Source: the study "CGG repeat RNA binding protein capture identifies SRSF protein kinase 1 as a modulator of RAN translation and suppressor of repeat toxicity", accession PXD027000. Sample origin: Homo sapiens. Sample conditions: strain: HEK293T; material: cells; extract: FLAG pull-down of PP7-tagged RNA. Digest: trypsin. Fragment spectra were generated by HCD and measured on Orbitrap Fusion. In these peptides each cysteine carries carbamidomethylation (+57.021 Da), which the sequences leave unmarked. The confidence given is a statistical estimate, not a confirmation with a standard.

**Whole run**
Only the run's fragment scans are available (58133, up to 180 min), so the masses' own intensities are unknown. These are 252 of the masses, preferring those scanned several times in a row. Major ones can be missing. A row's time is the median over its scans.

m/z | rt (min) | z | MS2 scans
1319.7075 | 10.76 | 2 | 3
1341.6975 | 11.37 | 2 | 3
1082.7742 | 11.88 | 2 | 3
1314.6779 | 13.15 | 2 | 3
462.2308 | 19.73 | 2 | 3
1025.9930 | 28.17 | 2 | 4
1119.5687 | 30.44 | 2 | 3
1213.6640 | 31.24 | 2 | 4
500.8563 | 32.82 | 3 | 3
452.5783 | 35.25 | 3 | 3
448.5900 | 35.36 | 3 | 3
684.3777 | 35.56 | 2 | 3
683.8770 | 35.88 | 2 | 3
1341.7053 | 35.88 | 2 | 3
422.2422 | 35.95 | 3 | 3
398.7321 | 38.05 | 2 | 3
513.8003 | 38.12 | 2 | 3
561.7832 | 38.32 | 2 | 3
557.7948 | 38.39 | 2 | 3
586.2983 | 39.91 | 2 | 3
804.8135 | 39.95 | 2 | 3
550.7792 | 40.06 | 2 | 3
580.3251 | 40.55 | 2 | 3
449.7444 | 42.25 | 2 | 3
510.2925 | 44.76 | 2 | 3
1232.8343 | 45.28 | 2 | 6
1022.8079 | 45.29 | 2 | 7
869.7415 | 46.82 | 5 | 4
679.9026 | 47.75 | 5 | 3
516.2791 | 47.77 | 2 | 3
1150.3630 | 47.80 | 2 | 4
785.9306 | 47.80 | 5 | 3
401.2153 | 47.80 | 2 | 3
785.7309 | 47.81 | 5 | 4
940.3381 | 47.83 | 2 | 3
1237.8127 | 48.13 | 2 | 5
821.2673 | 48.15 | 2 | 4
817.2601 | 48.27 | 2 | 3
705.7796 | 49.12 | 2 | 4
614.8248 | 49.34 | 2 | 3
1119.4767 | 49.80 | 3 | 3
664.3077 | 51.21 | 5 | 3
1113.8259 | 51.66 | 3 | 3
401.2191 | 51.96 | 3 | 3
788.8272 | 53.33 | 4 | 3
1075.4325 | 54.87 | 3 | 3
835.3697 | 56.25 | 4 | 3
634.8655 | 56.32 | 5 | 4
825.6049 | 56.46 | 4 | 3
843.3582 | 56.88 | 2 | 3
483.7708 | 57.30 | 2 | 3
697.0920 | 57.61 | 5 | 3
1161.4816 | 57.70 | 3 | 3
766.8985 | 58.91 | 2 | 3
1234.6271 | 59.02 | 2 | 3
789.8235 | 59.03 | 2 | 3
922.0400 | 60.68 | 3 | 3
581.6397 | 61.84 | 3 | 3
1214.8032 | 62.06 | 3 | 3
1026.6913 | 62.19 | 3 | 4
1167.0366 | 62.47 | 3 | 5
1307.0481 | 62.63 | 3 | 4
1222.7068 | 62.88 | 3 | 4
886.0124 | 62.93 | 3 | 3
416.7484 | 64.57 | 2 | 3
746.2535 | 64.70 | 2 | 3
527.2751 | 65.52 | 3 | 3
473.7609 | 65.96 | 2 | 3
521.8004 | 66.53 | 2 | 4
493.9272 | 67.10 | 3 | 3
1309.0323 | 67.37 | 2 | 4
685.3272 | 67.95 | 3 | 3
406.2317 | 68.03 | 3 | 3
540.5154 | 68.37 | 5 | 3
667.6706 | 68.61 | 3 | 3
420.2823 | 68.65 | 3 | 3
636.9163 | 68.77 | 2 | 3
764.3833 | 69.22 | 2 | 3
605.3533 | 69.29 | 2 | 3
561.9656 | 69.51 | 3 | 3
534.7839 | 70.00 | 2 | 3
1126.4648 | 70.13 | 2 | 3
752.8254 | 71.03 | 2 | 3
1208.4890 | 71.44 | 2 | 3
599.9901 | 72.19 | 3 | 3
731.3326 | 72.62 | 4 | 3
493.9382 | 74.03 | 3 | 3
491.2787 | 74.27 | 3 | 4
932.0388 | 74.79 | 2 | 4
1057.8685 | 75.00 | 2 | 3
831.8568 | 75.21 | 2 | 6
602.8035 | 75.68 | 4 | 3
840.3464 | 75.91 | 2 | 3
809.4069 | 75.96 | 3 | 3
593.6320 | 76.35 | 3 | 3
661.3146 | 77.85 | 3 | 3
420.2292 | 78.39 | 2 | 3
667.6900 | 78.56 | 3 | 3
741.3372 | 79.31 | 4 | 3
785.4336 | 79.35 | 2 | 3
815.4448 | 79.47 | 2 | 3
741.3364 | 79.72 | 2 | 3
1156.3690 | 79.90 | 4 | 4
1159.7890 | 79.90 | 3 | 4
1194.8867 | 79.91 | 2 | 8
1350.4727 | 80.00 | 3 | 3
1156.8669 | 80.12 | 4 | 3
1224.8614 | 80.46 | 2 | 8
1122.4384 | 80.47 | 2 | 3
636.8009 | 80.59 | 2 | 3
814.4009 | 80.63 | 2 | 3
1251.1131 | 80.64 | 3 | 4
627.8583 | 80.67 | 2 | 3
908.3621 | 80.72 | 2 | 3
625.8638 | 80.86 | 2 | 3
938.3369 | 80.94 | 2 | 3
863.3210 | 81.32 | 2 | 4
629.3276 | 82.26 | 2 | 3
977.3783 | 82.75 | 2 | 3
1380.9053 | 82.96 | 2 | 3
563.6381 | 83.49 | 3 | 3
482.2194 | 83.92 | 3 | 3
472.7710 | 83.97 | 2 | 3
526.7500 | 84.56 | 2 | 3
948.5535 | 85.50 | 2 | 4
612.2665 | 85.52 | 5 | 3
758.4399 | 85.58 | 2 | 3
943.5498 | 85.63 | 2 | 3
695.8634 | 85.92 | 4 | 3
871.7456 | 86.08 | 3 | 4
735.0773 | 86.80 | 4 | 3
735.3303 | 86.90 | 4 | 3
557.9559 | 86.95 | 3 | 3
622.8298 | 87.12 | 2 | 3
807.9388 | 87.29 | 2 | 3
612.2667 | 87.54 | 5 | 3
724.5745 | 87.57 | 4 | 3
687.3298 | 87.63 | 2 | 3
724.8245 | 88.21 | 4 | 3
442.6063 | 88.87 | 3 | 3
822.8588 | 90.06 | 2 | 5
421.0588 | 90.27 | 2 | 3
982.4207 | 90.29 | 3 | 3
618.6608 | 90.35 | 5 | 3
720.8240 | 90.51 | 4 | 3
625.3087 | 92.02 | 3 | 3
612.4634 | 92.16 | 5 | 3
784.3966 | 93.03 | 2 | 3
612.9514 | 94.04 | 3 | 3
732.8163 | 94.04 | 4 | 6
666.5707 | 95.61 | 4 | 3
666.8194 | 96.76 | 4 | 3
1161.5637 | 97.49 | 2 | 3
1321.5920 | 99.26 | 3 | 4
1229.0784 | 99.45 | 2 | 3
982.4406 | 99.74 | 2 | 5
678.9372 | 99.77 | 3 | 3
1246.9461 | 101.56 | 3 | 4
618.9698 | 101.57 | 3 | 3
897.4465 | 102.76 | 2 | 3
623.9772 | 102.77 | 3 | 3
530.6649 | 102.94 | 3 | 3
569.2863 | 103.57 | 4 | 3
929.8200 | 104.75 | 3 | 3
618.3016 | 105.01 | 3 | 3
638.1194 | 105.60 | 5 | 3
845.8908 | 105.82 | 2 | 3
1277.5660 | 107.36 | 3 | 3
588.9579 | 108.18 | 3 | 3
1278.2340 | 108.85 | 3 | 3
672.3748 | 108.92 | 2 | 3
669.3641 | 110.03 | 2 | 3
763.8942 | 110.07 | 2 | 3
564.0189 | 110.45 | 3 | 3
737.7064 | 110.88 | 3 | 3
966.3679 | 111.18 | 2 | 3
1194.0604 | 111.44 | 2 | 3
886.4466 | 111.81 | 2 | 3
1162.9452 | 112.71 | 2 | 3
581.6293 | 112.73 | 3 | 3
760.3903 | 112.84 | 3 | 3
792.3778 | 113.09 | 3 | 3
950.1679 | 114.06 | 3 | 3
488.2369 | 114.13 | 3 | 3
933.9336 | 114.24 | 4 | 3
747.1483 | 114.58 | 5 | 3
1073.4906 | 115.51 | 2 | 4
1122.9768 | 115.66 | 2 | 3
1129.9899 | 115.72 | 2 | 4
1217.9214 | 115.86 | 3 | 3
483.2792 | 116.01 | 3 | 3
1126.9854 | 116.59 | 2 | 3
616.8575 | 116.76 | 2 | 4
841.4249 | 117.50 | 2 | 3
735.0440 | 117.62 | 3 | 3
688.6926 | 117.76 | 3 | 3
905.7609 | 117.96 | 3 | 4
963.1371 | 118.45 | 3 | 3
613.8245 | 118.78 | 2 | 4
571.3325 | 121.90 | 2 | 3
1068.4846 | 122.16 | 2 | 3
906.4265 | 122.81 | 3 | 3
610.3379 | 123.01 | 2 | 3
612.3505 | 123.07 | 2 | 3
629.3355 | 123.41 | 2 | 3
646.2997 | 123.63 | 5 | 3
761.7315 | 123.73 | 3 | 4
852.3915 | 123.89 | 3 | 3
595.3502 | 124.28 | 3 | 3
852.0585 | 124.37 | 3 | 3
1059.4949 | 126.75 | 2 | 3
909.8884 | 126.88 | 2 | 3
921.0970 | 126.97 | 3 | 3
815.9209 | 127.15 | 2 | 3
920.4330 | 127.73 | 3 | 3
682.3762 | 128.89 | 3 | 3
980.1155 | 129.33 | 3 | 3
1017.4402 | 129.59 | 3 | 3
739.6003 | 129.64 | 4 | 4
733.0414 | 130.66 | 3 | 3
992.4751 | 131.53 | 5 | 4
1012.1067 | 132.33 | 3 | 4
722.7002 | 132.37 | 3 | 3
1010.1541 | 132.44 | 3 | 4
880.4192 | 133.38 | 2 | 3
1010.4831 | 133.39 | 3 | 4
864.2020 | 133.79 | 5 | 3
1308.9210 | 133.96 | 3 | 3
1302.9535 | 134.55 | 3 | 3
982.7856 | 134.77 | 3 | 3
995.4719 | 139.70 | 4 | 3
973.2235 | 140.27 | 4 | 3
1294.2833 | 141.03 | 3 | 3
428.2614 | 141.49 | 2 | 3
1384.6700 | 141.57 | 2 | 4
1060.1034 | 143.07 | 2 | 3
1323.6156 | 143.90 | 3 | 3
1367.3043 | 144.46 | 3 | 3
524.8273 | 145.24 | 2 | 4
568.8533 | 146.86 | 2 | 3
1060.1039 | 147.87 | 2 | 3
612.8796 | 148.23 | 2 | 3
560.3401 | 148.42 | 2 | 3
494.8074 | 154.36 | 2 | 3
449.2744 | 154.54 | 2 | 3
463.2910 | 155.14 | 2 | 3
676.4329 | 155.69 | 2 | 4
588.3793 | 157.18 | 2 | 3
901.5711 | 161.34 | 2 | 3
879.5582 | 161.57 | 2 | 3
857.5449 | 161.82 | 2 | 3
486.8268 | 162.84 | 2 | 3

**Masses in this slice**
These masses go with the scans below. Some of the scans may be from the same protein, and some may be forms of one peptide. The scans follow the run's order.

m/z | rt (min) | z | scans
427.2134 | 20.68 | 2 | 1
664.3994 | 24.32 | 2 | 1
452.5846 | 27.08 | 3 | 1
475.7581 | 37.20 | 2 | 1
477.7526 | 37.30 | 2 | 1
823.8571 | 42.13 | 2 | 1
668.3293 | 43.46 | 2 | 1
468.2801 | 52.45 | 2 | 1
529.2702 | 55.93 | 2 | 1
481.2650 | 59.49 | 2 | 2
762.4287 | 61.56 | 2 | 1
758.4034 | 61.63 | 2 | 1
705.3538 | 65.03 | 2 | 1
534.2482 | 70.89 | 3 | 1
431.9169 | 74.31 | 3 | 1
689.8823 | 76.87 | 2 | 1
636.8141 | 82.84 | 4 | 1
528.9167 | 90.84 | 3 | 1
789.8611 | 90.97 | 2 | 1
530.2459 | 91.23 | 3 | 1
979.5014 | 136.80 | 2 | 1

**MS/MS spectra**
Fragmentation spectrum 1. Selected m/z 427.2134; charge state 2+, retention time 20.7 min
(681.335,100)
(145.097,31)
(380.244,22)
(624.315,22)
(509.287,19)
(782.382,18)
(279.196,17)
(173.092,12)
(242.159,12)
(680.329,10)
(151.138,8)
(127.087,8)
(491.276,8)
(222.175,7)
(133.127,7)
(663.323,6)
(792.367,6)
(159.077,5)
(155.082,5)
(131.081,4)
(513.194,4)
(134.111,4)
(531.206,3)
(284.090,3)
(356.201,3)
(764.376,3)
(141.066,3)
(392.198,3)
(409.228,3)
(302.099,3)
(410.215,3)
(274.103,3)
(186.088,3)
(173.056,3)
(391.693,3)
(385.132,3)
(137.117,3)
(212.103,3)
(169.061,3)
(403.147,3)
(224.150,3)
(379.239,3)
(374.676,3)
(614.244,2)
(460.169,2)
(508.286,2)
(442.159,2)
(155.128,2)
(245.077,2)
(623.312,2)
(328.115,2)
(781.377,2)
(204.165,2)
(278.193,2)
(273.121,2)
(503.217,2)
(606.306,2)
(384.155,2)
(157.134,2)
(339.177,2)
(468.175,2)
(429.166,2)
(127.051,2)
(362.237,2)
Sequence: ATGDETGAK(+4.03) (99%)
Assigned peaks:
y1: 151.138
y2: 222.175
y3: 279.196
y4: 380.244
y5: 509.287
y6: 624.315
y7: 681.335
y8: 782.382
y8++: 391.693
b2: 173.092
y1-H2O: 133.127
y1-NH3: 134.111
y2-H2O: 204.165
y4-H2O: 362.237
y5-H2O: 491.276
y6-H2O: 606.306
y7-H2O: 663.323
y8-H2O: 764.376
b2-H2O: 155.082
b3-H2O: 212.103
b7-H2O: 614.244
a2: 145.097
int. TG-CO: 131.081
int. TG-H2O: 141.066
int. TG: 159.077
int. GD: 173.056
int. DE: 245.077
int. TGD: 274.103
int. GDE-H2O: 284.090
int. GDE: 302.099
int. TGDE: 403.147

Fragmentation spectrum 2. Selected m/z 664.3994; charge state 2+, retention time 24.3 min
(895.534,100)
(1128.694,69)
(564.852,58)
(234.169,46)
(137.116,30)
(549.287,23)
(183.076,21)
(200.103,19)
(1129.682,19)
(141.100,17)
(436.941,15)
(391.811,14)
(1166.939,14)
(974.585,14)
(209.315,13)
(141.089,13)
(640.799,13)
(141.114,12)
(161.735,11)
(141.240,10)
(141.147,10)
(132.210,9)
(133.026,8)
Sequence: AQPK(+8.01)PLK(+8.01)HEQK(+8.01) (75%)
Assigned peaks:
y4: 549.287
y7: 895.534
y9: 1128.694
y9++: 564.852
b2: 200.103
y1-H2O: 137.116
b2-NH3: 183.076
int. PK(+8.01): 234.169

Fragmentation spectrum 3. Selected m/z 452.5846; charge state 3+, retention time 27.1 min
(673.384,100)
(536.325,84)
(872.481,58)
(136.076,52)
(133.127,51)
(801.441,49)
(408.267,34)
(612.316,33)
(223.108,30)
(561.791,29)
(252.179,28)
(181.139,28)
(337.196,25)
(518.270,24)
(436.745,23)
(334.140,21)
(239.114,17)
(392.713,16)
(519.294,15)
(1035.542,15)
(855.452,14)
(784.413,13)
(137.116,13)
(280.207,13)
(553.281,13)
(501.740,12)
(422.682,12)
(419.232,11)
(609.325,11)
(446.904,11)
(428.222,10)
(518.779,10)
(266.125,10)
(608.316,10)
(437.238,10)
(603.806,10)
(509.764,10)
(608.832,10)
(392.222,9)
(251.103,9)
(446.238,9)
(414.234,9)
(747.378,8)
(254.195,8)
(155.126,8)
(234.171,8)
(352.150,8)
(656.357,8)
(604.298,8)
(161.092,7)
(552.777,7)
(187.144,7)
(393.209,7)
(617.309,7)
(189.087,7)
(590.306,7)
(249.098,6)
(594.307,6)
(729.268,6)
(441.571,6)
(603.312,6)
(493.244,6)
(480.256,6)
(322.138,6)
Sequence: K(+4.03)TSYAQHQQVR(+6.02) (99%)
Assigned peaks:
y1: 181.139
y2: 280.207
y3: 408.267
y4: 536.325
y5: 673.384
y5++: 337.196
y6: 801.441
y7: 872.481
y7++: 436.745
y8: 1035.542
y8++: 518.270
y9++: 561.791
y10++: 612.316
y4-NH3: 519.294
y5-NH3: 656.357
y6-NH3: 784.413
y6-NH3++: 392.713
y7-NH3: 855.452
y8-NH3++: 509.764
y9-NH3++: 553.281
y10-H2O++: 603.312
y10-NH3++: 603.806
int. TS-CO: 161.092
int. TS: 189.087
int. SY-CO: 223.108
int. SY: 251.103
int. QH: 266.125
int. SYA: 322.138
int. TSY-H2O: 334.140
int. TSY: 352.150
immonium Y: 136.076

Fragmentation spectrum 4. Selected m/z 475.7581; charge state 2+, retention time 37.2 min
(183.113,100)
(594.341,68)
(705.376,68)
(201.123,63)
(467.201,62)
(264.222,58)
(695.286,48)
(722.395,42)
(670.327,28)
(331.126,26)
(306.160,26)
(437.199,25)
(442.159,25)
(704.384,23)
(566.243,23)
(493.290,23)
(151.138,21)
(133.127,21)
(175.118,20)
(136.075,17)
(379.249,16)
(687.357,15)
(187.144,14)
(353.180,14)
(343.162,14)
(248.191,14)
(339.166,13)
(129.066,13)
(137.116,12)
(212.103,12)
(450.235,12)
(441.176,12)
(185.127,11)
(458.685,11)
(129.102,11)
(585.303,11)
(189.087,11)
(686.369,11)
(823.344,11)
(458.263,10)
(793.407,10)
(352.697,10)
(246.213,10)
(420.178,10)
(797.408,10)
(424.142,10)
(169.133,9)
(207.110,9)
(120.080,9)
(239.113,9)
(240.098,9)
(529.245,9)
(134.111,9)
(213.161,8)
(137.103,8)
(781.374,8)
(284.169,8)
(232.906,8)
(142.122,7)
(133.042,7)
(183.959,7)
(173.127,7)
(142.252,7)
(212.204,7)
Sequence: EVQTNDLK(+4.03) (99%)
Assigned peaks:
y1: 151.138
y2: 264.222
y3: 379.249
y4: 493.290
y5: 594.341
y6: 722.395
y1-H2O: 133.127
y1-NH3: 134.111
y2-H2O: 246.213
y6-H2O: 704.384
y6-NH3: 705.376
y6-H2O++: 352.697
b3-H2O: 339.166
a2: 201.123
int. TND: 331.126
int. NDL: 343.162

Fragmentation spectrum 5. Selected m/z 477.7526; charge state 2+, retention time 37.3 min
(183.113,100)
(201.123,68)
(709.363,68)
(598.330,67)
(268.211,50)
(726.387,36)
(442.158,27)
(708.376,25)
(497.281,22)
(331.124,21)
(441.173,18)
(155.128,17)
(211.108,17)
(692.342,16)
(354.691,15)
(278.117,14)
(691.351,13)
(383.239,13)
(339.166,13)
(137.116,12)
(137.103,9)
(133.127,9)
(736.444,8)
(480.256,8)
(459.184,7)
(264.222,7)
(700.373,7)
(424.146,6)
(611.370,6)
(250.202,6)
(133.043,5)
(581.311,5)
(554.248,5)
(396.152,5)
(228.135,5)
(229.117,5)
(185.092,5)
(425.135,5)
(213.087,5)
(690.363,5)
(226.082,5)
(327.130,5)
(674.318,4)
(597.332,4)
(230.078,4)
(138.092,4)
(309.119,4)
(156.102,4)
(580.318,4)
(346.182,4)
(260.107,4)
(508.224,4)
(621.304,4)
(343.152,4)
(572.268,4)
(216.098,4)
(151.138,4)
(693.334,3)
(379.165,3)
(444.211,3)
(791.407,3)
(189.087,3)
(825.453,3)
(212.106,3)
Compared with scan 4, this peptide measures about 3.99 Da heavier. Shifted by that mass: that scan's y1 to 155.128, y2 to 268.211, y3 to 383.239, y4 to 497.281, y5 to 598.330.
Sequence: EVQTNDLK(+8.01) (99%)
Assigned peaks:
y1: 155.128
y2: 268.211
y3: 383.239
y4: 497.281
y5: 598.330
y6: 726.387
y7: 825.453
b2: 229.117
b5: 572.268
y1-H2O: 137.116
y2-H2O: 250.202
y4-NH3: 480.256
y5-H2O: 580.318
y6-H2O: 708.376
y6-NH3: 709.363
y6-H2O++: 354.691
b2-H2O: 211.108
b3-H2O: 339.166
a2: 201.123
int. TN: 216.098
int. VQ: 228.135
int. ND: 230.078
int. TND: 331.124
int. TNDL: 444.211
int. QTND: 459.184

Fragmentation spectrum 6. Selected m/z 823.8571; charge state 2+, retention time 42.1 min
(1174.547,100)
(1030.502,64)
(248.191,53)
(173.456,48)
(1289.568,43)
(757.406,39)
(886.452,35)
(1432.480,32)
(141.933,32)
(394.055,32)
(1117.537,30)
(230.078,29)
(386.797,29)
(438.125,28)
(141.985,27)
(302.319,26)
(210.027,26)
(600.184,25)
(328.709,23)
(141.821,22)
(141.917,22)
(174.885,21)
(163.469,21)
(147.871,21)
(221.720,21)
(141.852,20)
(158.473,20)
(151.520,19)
Sequence: GADNDGSGSESGYTTPK(+4.03) (90%)
Assigned peaks:
y2: 248.191
y7: 757.406
y8: 886.452
y10: 1030.502
y11: 1117.537
y12: 1174.547
y13: 1289.568
b7-NH3: 600.184
int. DN: 230.078

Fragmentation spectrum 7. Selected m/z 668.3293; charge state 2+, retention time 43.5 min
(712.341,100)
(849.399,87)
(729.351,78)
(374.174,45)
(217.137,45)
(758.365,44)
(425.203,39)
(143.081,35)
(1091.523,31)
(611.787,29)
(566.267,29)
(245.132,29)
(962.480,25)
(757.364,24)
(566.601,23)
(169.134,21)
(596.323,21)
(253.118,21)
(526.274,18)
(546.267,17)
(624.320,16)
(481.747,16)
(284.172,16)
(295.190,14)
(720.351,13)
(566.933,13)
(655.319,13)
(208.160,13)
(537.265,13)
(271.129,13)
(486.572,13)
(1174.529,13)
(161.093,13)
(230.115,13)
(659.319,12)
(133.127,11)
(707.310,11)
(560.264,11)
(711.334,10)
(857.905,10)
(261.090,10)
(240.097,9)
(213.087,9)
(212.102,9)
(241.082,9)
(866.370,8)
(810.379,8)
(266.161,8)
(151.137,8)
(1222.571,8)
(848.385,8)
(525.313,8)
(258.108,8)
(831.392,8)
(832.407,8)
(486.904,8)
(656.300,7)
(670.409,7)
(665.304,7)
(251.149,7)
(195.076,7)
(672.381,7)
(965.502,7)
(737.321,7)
Sequence: LMELHGEGSSSGK(+4.03) (99%)
Assigned peaks:
y1: 151.137
y2: 208.160
y3: 295.190
y6: 526.274
y7: 655.319
y8: 712.341
y9: 849.399
y9++: 425.203
y10: 962.480
y10++: 481.747
y11: 1091.523
y11++: 546.267
y12: 1222.571
y12++: 611.787
b2: 245.132
b3: 374.174
b5: 624.320
b7: 810.379
y1-H2O: 133.127
y9-H2O: 831.392
y11-H2O++: 537.265
a2: 217.137
a5: 596.323
precursor-H2O++: 659.319
int. LH: 251.149
int. ME: 261.090

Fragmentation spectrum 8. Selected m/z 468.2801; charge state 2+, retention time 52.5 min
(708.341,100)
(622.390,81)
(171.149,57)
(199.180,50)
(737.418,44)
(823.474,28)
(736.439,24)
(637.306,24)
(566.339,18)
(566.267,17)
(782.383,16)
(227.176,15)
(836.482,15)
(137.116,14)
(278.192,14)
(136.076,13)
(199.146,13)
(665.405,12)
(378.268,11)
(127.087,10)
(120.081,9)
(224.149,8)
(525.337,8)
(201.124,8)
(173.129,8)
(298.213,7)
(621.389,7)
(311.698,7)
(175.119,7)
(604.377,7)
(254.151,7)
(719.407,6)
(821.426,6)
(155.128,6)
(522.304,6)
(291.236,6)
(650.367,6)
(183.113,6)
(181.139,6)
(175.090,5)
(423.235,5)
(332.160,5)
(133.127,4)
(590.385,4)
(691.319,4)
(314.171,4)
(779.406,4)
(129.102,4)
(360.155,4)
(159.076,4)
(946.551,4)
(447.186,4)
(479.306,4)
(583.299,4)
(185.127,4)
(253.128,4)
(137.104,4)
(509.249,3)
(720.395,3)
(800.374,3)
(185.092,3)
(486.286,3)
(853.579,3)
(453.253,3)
Sequence: VVDPFSK(+8.01)K(+8.01) (99%)
Assigned peaks:
y1: 155.128
y2: 291.236
y3: 378.268
y4: 525.337
y5: 622.390
y5++: 311.698
y6: 737.418
y7: 836.482
b2: 199.146
b3: 314.171
y1-H2O: 137.116
y5-H2O: 604.377
y6-H2O: 719.407
y6-NH3: 720.395
a2: 171.149
int. PFS: 332.160
int. DPF: 360.155
int. DPFS: 447.186
immonium F: 120.081

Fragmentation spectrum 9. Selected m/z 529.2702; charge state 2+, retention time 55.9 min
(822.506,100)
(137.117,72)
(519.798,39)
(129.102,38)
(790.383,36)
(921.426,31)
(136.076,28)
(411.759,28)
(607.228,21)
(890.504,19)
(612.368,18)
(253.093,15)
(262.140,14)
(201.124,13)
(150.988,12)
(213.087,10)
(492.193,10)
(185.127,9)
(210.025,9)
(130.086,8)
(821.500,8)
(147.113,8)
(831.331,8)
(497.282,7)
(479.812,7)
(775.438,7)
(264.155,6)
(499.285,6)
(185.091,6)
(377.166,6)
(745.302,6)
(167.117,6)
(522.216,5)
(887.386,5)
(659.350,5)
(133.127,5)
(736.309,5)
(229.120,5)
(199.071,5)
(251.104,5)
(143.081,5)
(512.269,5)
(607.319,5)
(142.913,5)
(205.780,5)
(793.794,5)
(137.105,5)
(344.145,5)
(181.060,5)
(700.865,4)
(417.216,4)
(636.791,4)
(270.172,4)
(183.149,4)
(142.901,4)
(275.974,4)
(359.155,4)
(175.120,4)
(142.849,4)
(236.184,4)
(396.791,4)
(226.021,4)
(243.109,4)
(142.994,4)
Sequence: K(+8.01)MMEIMTR(+10.01) (80%)
Assigned peaks:
y1: 185.127
y3: 417.216
y5: 659.350
y6: 790.383
y7: 921.426
y1-H2O: 167.117

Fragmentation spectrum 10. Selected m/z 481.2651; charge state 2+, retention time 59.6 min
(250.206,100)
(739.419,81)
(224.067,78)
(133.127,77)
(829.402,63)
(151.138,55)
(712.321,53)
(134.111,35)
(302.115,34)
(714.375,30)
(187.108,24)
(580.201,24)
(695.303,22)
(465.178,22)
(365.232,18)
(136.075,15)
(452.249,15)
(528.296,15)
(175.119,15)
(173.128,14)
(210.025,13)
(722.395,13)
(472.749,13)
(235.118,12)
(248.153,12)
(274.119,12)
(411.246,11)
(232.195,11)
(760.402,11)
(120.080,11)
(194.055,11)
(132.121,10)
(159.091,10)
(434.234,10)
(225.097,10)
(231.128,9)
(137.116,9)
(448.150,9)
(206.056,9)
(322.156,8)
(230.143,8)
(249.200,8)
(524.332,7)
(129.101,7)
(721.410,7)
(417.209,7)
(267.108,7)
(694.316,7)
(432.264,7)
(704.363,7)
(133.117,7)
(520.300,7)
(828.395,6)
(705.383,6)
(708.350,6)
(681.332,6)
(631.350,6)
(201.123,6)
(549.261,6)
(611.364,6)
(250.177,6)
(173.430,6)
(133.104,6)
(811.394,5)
Sequence: K(+4.03)DWYDVK(+4.03) (99%)
Assigned peaks:
y1: 151.138
y2: 250.206
y3: 365.232
y4: 528.296
y5: 714.375
y6: 829.402
b2: 248.153
b3: 434.234
b5: 712.321
b6: 811.394
y1-H2O: 133.127
y1-NH3: 134.111
y2-H2O: 232.195
b2-H2O: 230.143
b2-NH3: 231.128
b3-NH3: 417.209
b5-H2O: 694.316
b5-NH3: 695.303
precursor-NH3++: 472.749
int. DW-CO: 274.119
int. DW: 302.115
int. DWY: 465.178
int. DWYD: 580.201
immonium Y: 136.075
immonium W: 159.091

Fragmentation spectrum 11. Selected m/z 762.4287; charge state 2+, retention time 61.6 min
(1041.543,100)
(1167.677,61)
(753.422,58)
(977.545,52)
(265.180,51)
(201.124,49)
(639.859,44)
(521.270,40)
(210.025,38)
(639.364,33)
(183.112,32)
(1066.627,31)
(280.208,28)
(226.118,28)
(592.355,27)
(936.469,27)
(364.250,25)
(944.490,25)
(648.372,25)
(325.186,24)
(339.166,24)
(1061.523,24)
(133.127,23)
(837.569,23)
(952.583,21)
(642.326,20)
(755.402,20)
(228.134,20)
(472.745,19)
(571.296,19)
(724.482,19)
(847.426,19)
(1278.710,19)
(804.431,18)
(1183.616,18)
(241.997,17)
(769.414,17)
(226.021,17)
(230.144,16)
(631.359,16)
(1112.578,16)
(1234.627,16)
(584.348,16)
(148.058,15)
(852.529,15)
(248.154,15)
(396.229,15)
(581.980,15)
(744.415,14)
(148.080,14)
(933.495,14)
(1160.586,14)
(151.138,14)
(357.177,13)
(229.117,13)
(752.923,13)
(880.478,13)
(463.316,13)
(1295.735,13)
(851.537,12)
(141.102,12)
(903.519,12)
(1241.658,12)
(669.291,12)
Against scan 4, the neutral mass is about 573.34 Da heavier. Recurring here: scan 4's y1. Moved by the same mass: scan 4's y2 to 837.569 (y7 here), y3 to 952.583 (y8 here), y4 to 1066.627 (y9 here), y5 to 1167.677 (y10 here), y6 to 1295.735 (y11 here).
Sequence: EVQTNDLK(+4.03)EVVNK(+4.03) (99%)
Assigned peaks:
y1: 151.138
y2: 265.180
y3: 364.250
y4: 463.316
y5: 592.355
y6: 724.482
y7: 837.569
y8: 952.583
y9: 1066.627
y10: 1167.677
y10++: 584.348
y11: 1295.735
y11++: 648.372
b2: 229.117
b3: 357.177
b9: 1061.523
y1-H2O: 133.127
y2-NH3: 248.154
y11-NH3: 1278.710
y11-H2O++: 639.364
y11-NH3++: 639.859
b3-H2O: 339.166
b6-H2O: 669.291
b11-H2O: 1241.658
a2: 201.124
precursor-H2O++: 753.422
int. VQ: 228.134

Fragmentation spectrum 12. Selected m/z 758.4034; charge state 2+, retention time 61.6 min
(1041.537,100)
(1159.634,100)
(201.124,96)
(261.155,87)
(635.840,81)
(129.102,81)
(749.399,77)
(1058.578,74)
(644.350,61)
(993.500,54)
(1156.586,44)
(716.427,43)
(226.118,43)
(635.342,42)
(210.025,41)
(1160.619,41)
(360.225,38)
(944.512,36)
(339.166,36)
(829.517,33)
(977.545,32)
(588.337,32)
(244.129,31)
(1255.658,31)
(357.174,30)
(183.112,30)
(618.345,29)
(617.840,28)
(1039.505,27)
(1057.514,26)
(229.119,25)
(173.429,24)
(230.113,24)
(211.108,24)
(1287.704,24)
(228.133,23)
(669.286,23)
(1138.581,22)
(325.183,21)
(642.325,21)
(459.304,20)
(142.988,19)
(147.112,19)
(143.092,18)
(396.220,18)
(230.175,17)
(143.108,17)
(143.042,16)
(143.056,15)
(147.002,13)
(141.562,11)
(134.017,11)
Compared with scan 11, the neutral mass is about 8.05 Da lighter. The peaks in common include that scan's b2 and b3. Shifted by that mass: that scan's y6 to 716.427, y7 to 829.517, y9 to 1058.578, y10 to 1159.634, y11 to 1287.704.
Sequence: EVQTNDLKEVVNK (99%)
Assigned peaks:
y1: 147.112
y2: 261.155
y3: 360.225
y5: 588.337
y6: 716.427
y7: 829.517
y9: 1058.578
y10: 1159.634
y11: 1287.704
y11++: 644.350
b2: 229.119
b3: 357.174
b9: 1057.514
b10: 1156.586
b11: 1255.658
y1-H2O: 129.102
y2-NH3: 244.129
y11-H2O++: 635.342
y11-NH3++: 635.840
b2-H2O: 211.108
b3-H2O: 339.166
b6-H2O: 669.286
b9-H2O: 1039.505
b10-H2O: 1138.581
a2: 201.124
precursor-H2O++: 749.399
int. VQ: 228.133
int. QT: 230.113

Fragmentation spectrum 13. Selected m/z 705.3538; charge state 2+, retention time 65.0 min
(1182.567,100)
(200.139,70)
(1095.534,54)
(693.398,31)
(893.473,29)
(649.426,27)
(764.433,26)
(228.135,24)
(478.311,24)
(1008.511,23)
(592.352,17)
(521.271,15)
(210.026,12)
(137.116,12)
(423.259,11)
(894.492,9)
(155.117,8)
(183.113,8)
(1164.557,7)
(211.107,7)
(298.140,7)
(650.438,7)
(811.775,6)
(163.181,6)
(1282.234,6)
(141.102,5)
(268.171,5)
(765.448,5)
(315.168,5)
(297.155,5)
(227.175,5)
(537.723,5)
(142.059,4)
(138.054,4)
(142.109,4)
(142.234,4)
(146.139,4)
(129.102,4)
Sequence: NLSSDEATNPISR(+6.02) (99%)
Assigned peaks:
y2: 268.171
y4: 478.311
y5: 592.352
y6: 693.398
y7: 764.433
y8: 893.473
y9: 1008.511
y10: 1095.534
y11: 1182.567
b2: 228.135
b3: 315.168
y11-H2O: 1164.557
b2-NH3: 211.107
b3-H2O: 297.155
b3-NH3: 298.140
a2: 200.139

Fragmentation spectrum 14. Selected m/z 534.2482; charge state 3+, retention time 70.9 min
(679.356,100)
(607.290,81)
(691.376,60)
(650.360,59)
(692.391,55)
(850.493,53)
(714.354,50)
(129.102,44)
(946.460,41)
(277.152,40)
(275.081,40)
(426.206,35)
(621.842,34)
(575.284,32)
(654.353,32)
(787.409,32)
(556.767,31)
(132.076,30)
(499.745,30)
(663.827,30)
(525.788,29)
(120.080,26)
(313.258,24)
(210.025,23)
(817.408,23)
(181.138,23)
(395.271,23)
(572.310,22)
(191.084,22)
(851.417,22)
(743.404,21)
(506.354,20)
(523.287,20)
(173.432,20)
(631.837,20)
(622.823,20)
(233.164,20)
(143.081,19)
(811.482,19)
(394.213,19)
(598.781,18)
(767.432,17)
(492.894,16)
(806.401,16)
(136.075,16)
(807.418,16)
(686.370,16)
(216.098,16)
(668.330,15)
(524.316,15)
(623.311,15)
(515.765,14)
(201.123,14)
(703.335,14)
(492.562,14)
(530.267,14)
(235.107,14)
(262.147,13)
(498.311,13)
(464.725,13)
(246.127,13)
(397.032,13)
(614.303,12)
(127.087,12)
Sequence: NCLTNFHGM(+15.99)DLTR(+6.02) (99%)
Assigned peaks:
y1: 181.138
y3: 395.271
y6: 714.354
y7: 851.417
y7++: 426.206
y8++: 499.745
y9++: 556.767
y10++: 607.290
y11++: 663.827
b2: 275.081
y6-CH4SO: 650.360
y7-CH4SO: 787.409
y7-CH4SO++: 394.213
y10-NH3++: 598.781
y11-CH4SO++: 631.837
immonium F: 120.080

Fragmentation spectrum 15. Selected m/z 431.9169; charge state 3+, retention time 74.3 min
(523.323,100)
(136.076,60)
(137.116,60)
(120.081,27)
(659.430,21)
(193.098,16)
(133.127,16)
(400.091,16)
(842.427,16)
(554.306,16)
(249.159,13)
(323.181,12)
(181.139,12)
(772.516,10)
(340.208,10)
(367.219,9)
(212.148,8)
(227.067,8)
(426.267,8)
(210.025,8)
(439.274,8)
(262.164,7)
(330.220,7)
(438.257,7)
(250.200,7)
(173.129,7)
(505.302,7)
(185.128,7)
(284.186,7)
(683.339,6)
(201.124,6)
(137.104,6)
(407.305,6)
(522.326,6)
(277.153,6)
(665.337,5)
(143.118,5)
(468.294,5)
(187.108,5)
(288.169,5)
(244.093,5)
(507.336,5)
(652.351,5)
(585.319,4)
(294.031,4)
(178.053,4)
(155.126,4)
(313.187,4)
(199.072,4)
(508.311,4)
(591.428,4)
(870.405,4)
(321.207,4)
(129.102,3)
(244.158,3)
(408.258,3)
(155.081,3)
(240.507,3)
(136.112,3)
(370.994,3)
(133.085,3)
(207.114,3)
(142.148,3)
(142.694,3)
Sequence: FK(+8.01)LITEDVQGK(+8.01) (90%)
Assigned peaks:
y1: 155.126
y2: 212.148
y3: 340.208
y4: 439.274
y5: 554.306
y6: 683.339
b2: 284.186
y1-H2O: 137.116
y3-NH3: 323.181
y6-H2O: 665.337
immonium F: 120.081

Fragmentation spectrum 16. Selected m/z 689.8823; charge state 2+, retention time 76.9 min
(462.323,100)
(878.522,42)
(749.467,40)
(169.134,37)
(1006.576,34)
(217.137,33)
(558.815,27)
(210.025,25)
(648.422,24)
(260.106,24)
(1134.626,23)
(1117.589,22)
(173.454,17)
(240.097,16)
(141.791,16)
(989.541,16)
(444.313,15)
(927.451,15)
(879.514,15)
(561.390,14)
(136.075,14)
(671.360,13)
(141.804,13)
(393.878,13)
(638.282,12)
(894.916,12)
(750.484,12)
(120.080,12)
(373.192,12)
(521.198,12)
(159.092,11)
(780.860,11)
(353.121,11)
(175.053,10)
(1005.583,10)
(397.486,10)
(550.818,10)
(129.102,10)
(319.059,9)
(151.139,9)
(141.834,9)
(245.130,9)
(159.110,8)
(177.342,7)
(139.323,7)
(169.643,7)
Sequence: IMQQETSVPTLK(+4.03) (99%)
Assigned peaks:
y1: 151.139
y4: 462.323
y5: 561.390
y6: 648.422
y7: 749.467
y8: 878.522
y9: 1006.576
y10: 1134.626
b2: 245.130
b3: 373.192
y4-H2O: 444.313
y9-NH3: 989.541
y10-NH3: 1117.589
y10-H2O++: 558.815
a2: 217.137
int. MQ: 260.106

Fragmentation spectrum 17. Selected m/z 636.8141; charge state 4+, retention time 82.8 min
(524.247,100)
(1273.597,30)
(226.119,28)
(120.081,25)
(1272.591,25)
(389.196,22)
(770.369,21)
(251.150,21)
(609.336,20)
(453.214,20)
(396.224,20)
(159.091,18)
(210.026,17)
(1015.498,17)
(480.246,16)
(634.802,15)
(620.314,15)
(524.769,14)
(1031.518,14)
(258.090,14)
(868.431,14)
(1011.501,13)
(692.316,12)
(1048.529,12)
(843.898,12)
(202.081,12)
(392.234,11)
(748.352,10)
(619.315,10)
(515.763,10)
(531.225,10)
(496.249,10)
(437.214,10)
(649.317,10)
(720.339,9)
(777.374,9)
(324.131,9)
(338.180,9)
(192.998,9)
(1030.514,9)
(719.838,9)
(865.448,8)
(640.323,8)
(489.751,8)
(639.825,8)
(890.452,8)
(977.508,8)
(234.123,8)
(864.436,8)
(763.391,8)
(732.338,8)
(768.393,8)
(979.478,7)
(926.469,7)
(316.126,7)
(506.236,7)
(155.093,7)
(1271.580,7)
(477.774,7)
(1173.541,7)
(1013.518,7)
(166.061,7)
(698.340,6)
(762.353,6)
Sequence: none found

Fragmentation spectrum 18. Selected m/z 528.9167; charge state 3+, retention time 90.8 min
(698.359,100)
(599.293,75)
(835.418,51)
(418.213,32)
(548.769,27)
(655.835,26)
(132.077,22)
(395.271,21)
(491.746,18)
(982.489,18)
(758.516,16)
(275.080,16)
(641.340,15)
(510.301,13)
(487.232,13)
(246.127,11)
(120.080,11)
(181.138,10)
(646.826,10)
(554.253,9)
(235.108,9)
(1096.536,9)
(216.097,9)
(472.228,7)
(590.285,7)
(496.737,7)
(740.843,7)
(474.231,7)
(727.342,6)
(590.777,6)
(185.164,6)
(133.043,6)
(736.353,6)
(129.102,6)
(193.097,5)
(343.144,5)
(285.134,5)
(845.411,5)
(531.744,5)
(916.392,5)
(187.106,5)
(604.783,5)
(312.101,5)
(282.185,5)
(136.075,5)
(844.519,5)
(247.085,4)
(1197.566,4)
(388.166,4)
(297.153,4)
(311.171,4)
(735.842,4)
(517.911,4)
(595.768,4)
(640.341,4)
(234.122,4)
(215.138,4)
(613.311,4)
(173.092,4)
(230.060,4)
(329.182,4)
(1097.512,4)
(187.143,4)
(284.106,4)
Relative to scan 14, this peptide measures about 15.99 Da lighter. Recurring here: scan 14's b2, y1 and y3. Moved by the same mass, divided by the ion's charge: scan 14's y6 to 698.359, y7 to 835.418, y7++ to 418.213, y8++ to 491.746, y9++ to 548.769.
Sequence: NCLTNFHGMDLTR(+6.02) (99%)
Assigned peaks:
y1: 181.138
y2: 282.185
y3: 395.271
y4: 510.301
y5: 641.340
y6: 698.359
y7: 835.418
y7++: 418.213
y8: 982.489
y8++: 491.746
y9: 1096.536
y9++: 548.769
y10: 1197.566
y10++: 599.293
y11++: 655.835
y12++: 735.842
b2: 275.080
b3: 388.166
y10-H2O++: 590.285
y10-NH3++: 590.777
y11-H2O++: 646.826
y12-NH3++: 727.342
a2: 247.085
int. LT-CO: 187.143
int. LT: 215.138
int. TN: 216.097
int. FH: 285.134
int. LTN-H2O: 311.171
int. LTN: 329.182
immonium F: 120.080
immonium C(cam): 133.043

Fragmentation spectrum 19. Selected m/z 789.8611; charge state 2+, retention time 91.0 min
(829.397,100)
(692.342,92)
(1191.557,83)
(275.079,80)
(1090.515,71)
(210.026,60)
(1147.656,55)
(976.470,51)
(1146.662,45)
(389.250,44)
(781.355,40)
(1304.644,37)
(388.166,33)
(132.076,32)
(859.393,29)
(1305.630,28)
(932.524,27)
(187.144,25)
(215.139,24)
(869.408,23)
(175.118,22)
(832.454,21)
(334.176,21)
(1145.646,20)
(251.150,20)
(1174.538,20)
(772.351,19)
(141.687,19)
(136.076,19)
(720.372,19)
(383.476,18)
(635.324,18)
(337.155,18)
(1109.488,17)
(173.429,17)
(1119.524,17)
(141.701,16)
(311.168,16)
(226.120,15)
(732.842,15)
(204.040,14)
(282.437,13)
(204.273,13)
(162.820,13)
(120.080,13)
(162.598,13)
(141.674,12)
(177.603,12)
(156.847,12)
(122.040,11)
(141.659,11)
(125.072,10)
Compared with scan 18, the neutral mass is about 6.02 Da lighter. Shared peaks include that scan's b2 and b3. Moved by the same mass: that scan's y1 to 175.118, y3 to 389.250, y5 to 635.324, y6 to 692.342, y7 to 829.397.
Sequence: NCLTNFHGMDLTR (99%)
Assigned peaks:
y1: 175.118
y3: 389.250
y5: 635.324
y6: 692.342
y7: 829.397
y8: 976.470
y9: 1090.515
y10: 1191.557
y11: 1304.644
y12++: 732.842
b2: 275.079
b3: 388.166
y10-NH3: 1174.538
precursor-NH3++: 781.355
int. LT-CO: 187.144
int. LT: 215.139
immonium F: 120.080

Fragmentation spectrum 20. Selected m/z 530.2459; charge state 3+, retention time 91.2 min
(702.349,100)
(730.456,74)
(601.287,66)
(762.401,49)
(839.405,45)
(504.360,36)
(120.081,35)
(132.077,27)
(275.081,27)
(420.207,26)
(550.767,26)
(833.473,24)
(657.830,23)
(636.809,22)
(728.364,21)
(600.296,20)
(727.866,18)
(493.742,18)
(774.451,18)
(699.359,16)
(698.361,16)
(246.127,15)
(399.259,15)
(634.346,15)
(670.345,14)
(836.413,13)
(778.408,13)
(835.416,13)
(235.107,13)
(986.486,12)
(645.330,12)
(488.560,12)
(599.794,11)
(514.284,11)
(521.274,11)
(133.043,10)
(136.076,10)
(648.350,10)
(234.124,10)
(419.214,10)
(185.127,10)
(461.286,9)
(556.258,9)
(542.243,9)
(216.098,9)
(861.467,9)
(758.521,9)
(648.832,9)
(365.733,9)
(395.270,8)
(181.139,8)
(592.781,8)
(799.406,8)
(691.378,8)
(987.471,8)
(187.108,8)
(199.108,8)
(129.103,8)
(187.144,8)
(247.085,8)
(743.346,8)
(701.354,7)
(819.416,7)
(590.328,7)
Compared with scan 19, the neutral mass is about 10.01 Da heavier. The peaks in common include that scan's b2. Shifted by that mass: that scan's y1 to 185.127, y3 to 399.259, y5 to 645.330, y6 to 702.349, y7 to 839.405.
Sequence: NCLTNFHGMDLTR(+10.01) (99%)
Assigned peaks:
y1: 185.127
y3: 399.259
y4: 514.284
y5: 645.330
y6: 702.349
y7: 839.405
y7++: 420.207
y8: 986.486
y8++: 493.742
y9++: 550.767
y10++: 601.287
y11++: 657.830
b2: 275.081
y10-NH3++: 592.781
a2: 247.085
int. TN: 216.098
immonium F: 120.081
immonium C(cam): 133.043

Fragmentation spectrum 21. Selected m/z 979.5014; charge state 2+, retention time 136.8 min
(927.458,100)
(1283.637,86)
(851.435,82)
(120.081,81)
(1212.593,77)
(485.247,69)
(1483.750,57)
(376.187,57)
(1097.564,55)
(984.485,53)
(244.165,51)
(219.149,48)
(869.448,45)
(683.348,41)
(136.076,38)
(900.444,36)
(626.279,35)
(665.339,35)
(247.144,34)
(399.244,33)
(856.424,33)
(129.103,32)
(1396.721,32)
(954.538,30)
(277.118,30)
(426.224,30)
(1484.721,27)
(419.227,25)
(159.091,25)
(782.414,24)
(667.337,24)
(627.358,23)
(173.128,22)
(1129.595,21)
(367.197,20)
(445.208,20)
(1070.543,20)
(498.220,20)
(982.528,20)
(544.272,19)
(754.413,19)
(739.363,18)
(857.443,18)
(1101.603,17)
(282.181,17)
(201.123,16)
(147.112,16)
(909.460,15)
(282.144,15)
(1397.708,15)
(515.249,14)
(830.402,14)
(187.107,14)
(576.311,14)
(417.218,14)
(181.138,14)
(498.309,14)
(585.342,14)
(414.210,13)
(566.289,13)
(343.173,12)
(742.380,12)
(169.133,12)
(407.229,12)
Sequence: VFEVSLADLQNDEVAFR(+6.02) (99%)
Assigned peaks:
y1: 181.138
y3: 399.244
y4: 498.309
y5: 627.358
y6: 742.380
y7: 856.424
y8: 984.485
y9: 1097.564
y10: 1212.593
y11: 1283.637
y12: 1396.721
y13: 1483.750
b2: 247.144
b3: 376.187
b5-H2O: 544.272
a2: 219.149
immonium F: 120.081

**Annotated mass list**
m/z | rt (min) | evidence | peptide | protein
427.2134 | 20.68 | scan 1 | ATGDETGAK(+4.03) | RPS3A
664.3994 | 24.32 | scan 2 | AQPK(+8.01)PLK(+8.01)HEQK(+8.01) (uncertain) | NUFIP2, if the peptide is right
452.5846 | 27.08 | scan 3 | K(+4.03)TSYAQHQQVR(+6.02) | RPS3A
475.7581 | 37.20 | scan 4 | EVQTNDLK(+4.03) | RPS3A
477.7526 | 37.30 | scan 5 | EVQTNDLK(+8.01) | RPS3A
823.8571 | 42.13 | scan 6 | GADNDGSGSESGYTTPK(+4.03) | NUFIP2
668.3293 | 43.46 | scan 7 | LMELHGEGSSSGK(+4.03) | RPS3A
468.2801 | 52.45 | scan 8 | VVDPFSK(+8.01)K(+8.01) | RPS3A
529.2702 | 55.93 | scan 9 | K(+8.01)MMEIMTR(+10.01) (uncertain) | RPS3A, if the peptide is right
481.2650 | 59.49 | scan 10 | K(+4.03)DWYDVK(+4.03) | RPS3A
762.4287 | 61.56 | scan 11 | EVQTNDLK(+4.03)EVVNK(+4.03) | RPS3A
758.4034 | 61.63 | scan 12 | EVQTNDLKEVVNK | RPS3A
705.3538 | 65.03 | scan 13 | NLSSDEATNPISR(+6.02) | NUFIP2
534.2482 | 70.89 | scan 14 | NCLTNFHGM(+15.99)DLTR(+6.02) | RPS3A
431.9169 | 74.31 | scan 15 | FK(+8.01)LITEDVQGK(+8.01) | RPS3A
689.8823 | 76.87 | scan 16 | IMQQETSVPTLK(+4.03) | NUFIP2
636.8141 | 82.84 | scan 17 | unlabelled | -
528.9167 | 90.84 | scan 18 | NCLTNFHGMDLTR(+6.02) | RPS3A
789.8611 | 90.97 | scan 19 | NCLTNFHGMDLTR | RPS3A
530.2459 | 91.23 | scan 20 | NCLTNFHGMDLTR(+10.01) | RPS3A
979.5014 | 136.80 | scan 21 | VFEVSLADLQNDEVAFR(+6.02) | RPS3A

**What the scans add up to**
- Scans 1, 3, 4, 5, 7, 8, 10, 11, 12, 14, 15, 18, 19, 20 and 21: 10 peptides of Small ribosomal subunit protein eS1 (RPS3A, P61247). These scans cover residues 21-34, 66-82, 84-107, 152-162, 175-187 and 228-249 of its 264 residues. Scan 9 may belong here too.
- Scans 6, 13 and 16: 3 peptides of FMR1-interacting protein NUFIP2 (NUFIP2, Q7Z417). These scans cover residues 110-122, 206-222 and 244-255 of its 695 residues. Scan 2 may belong here too.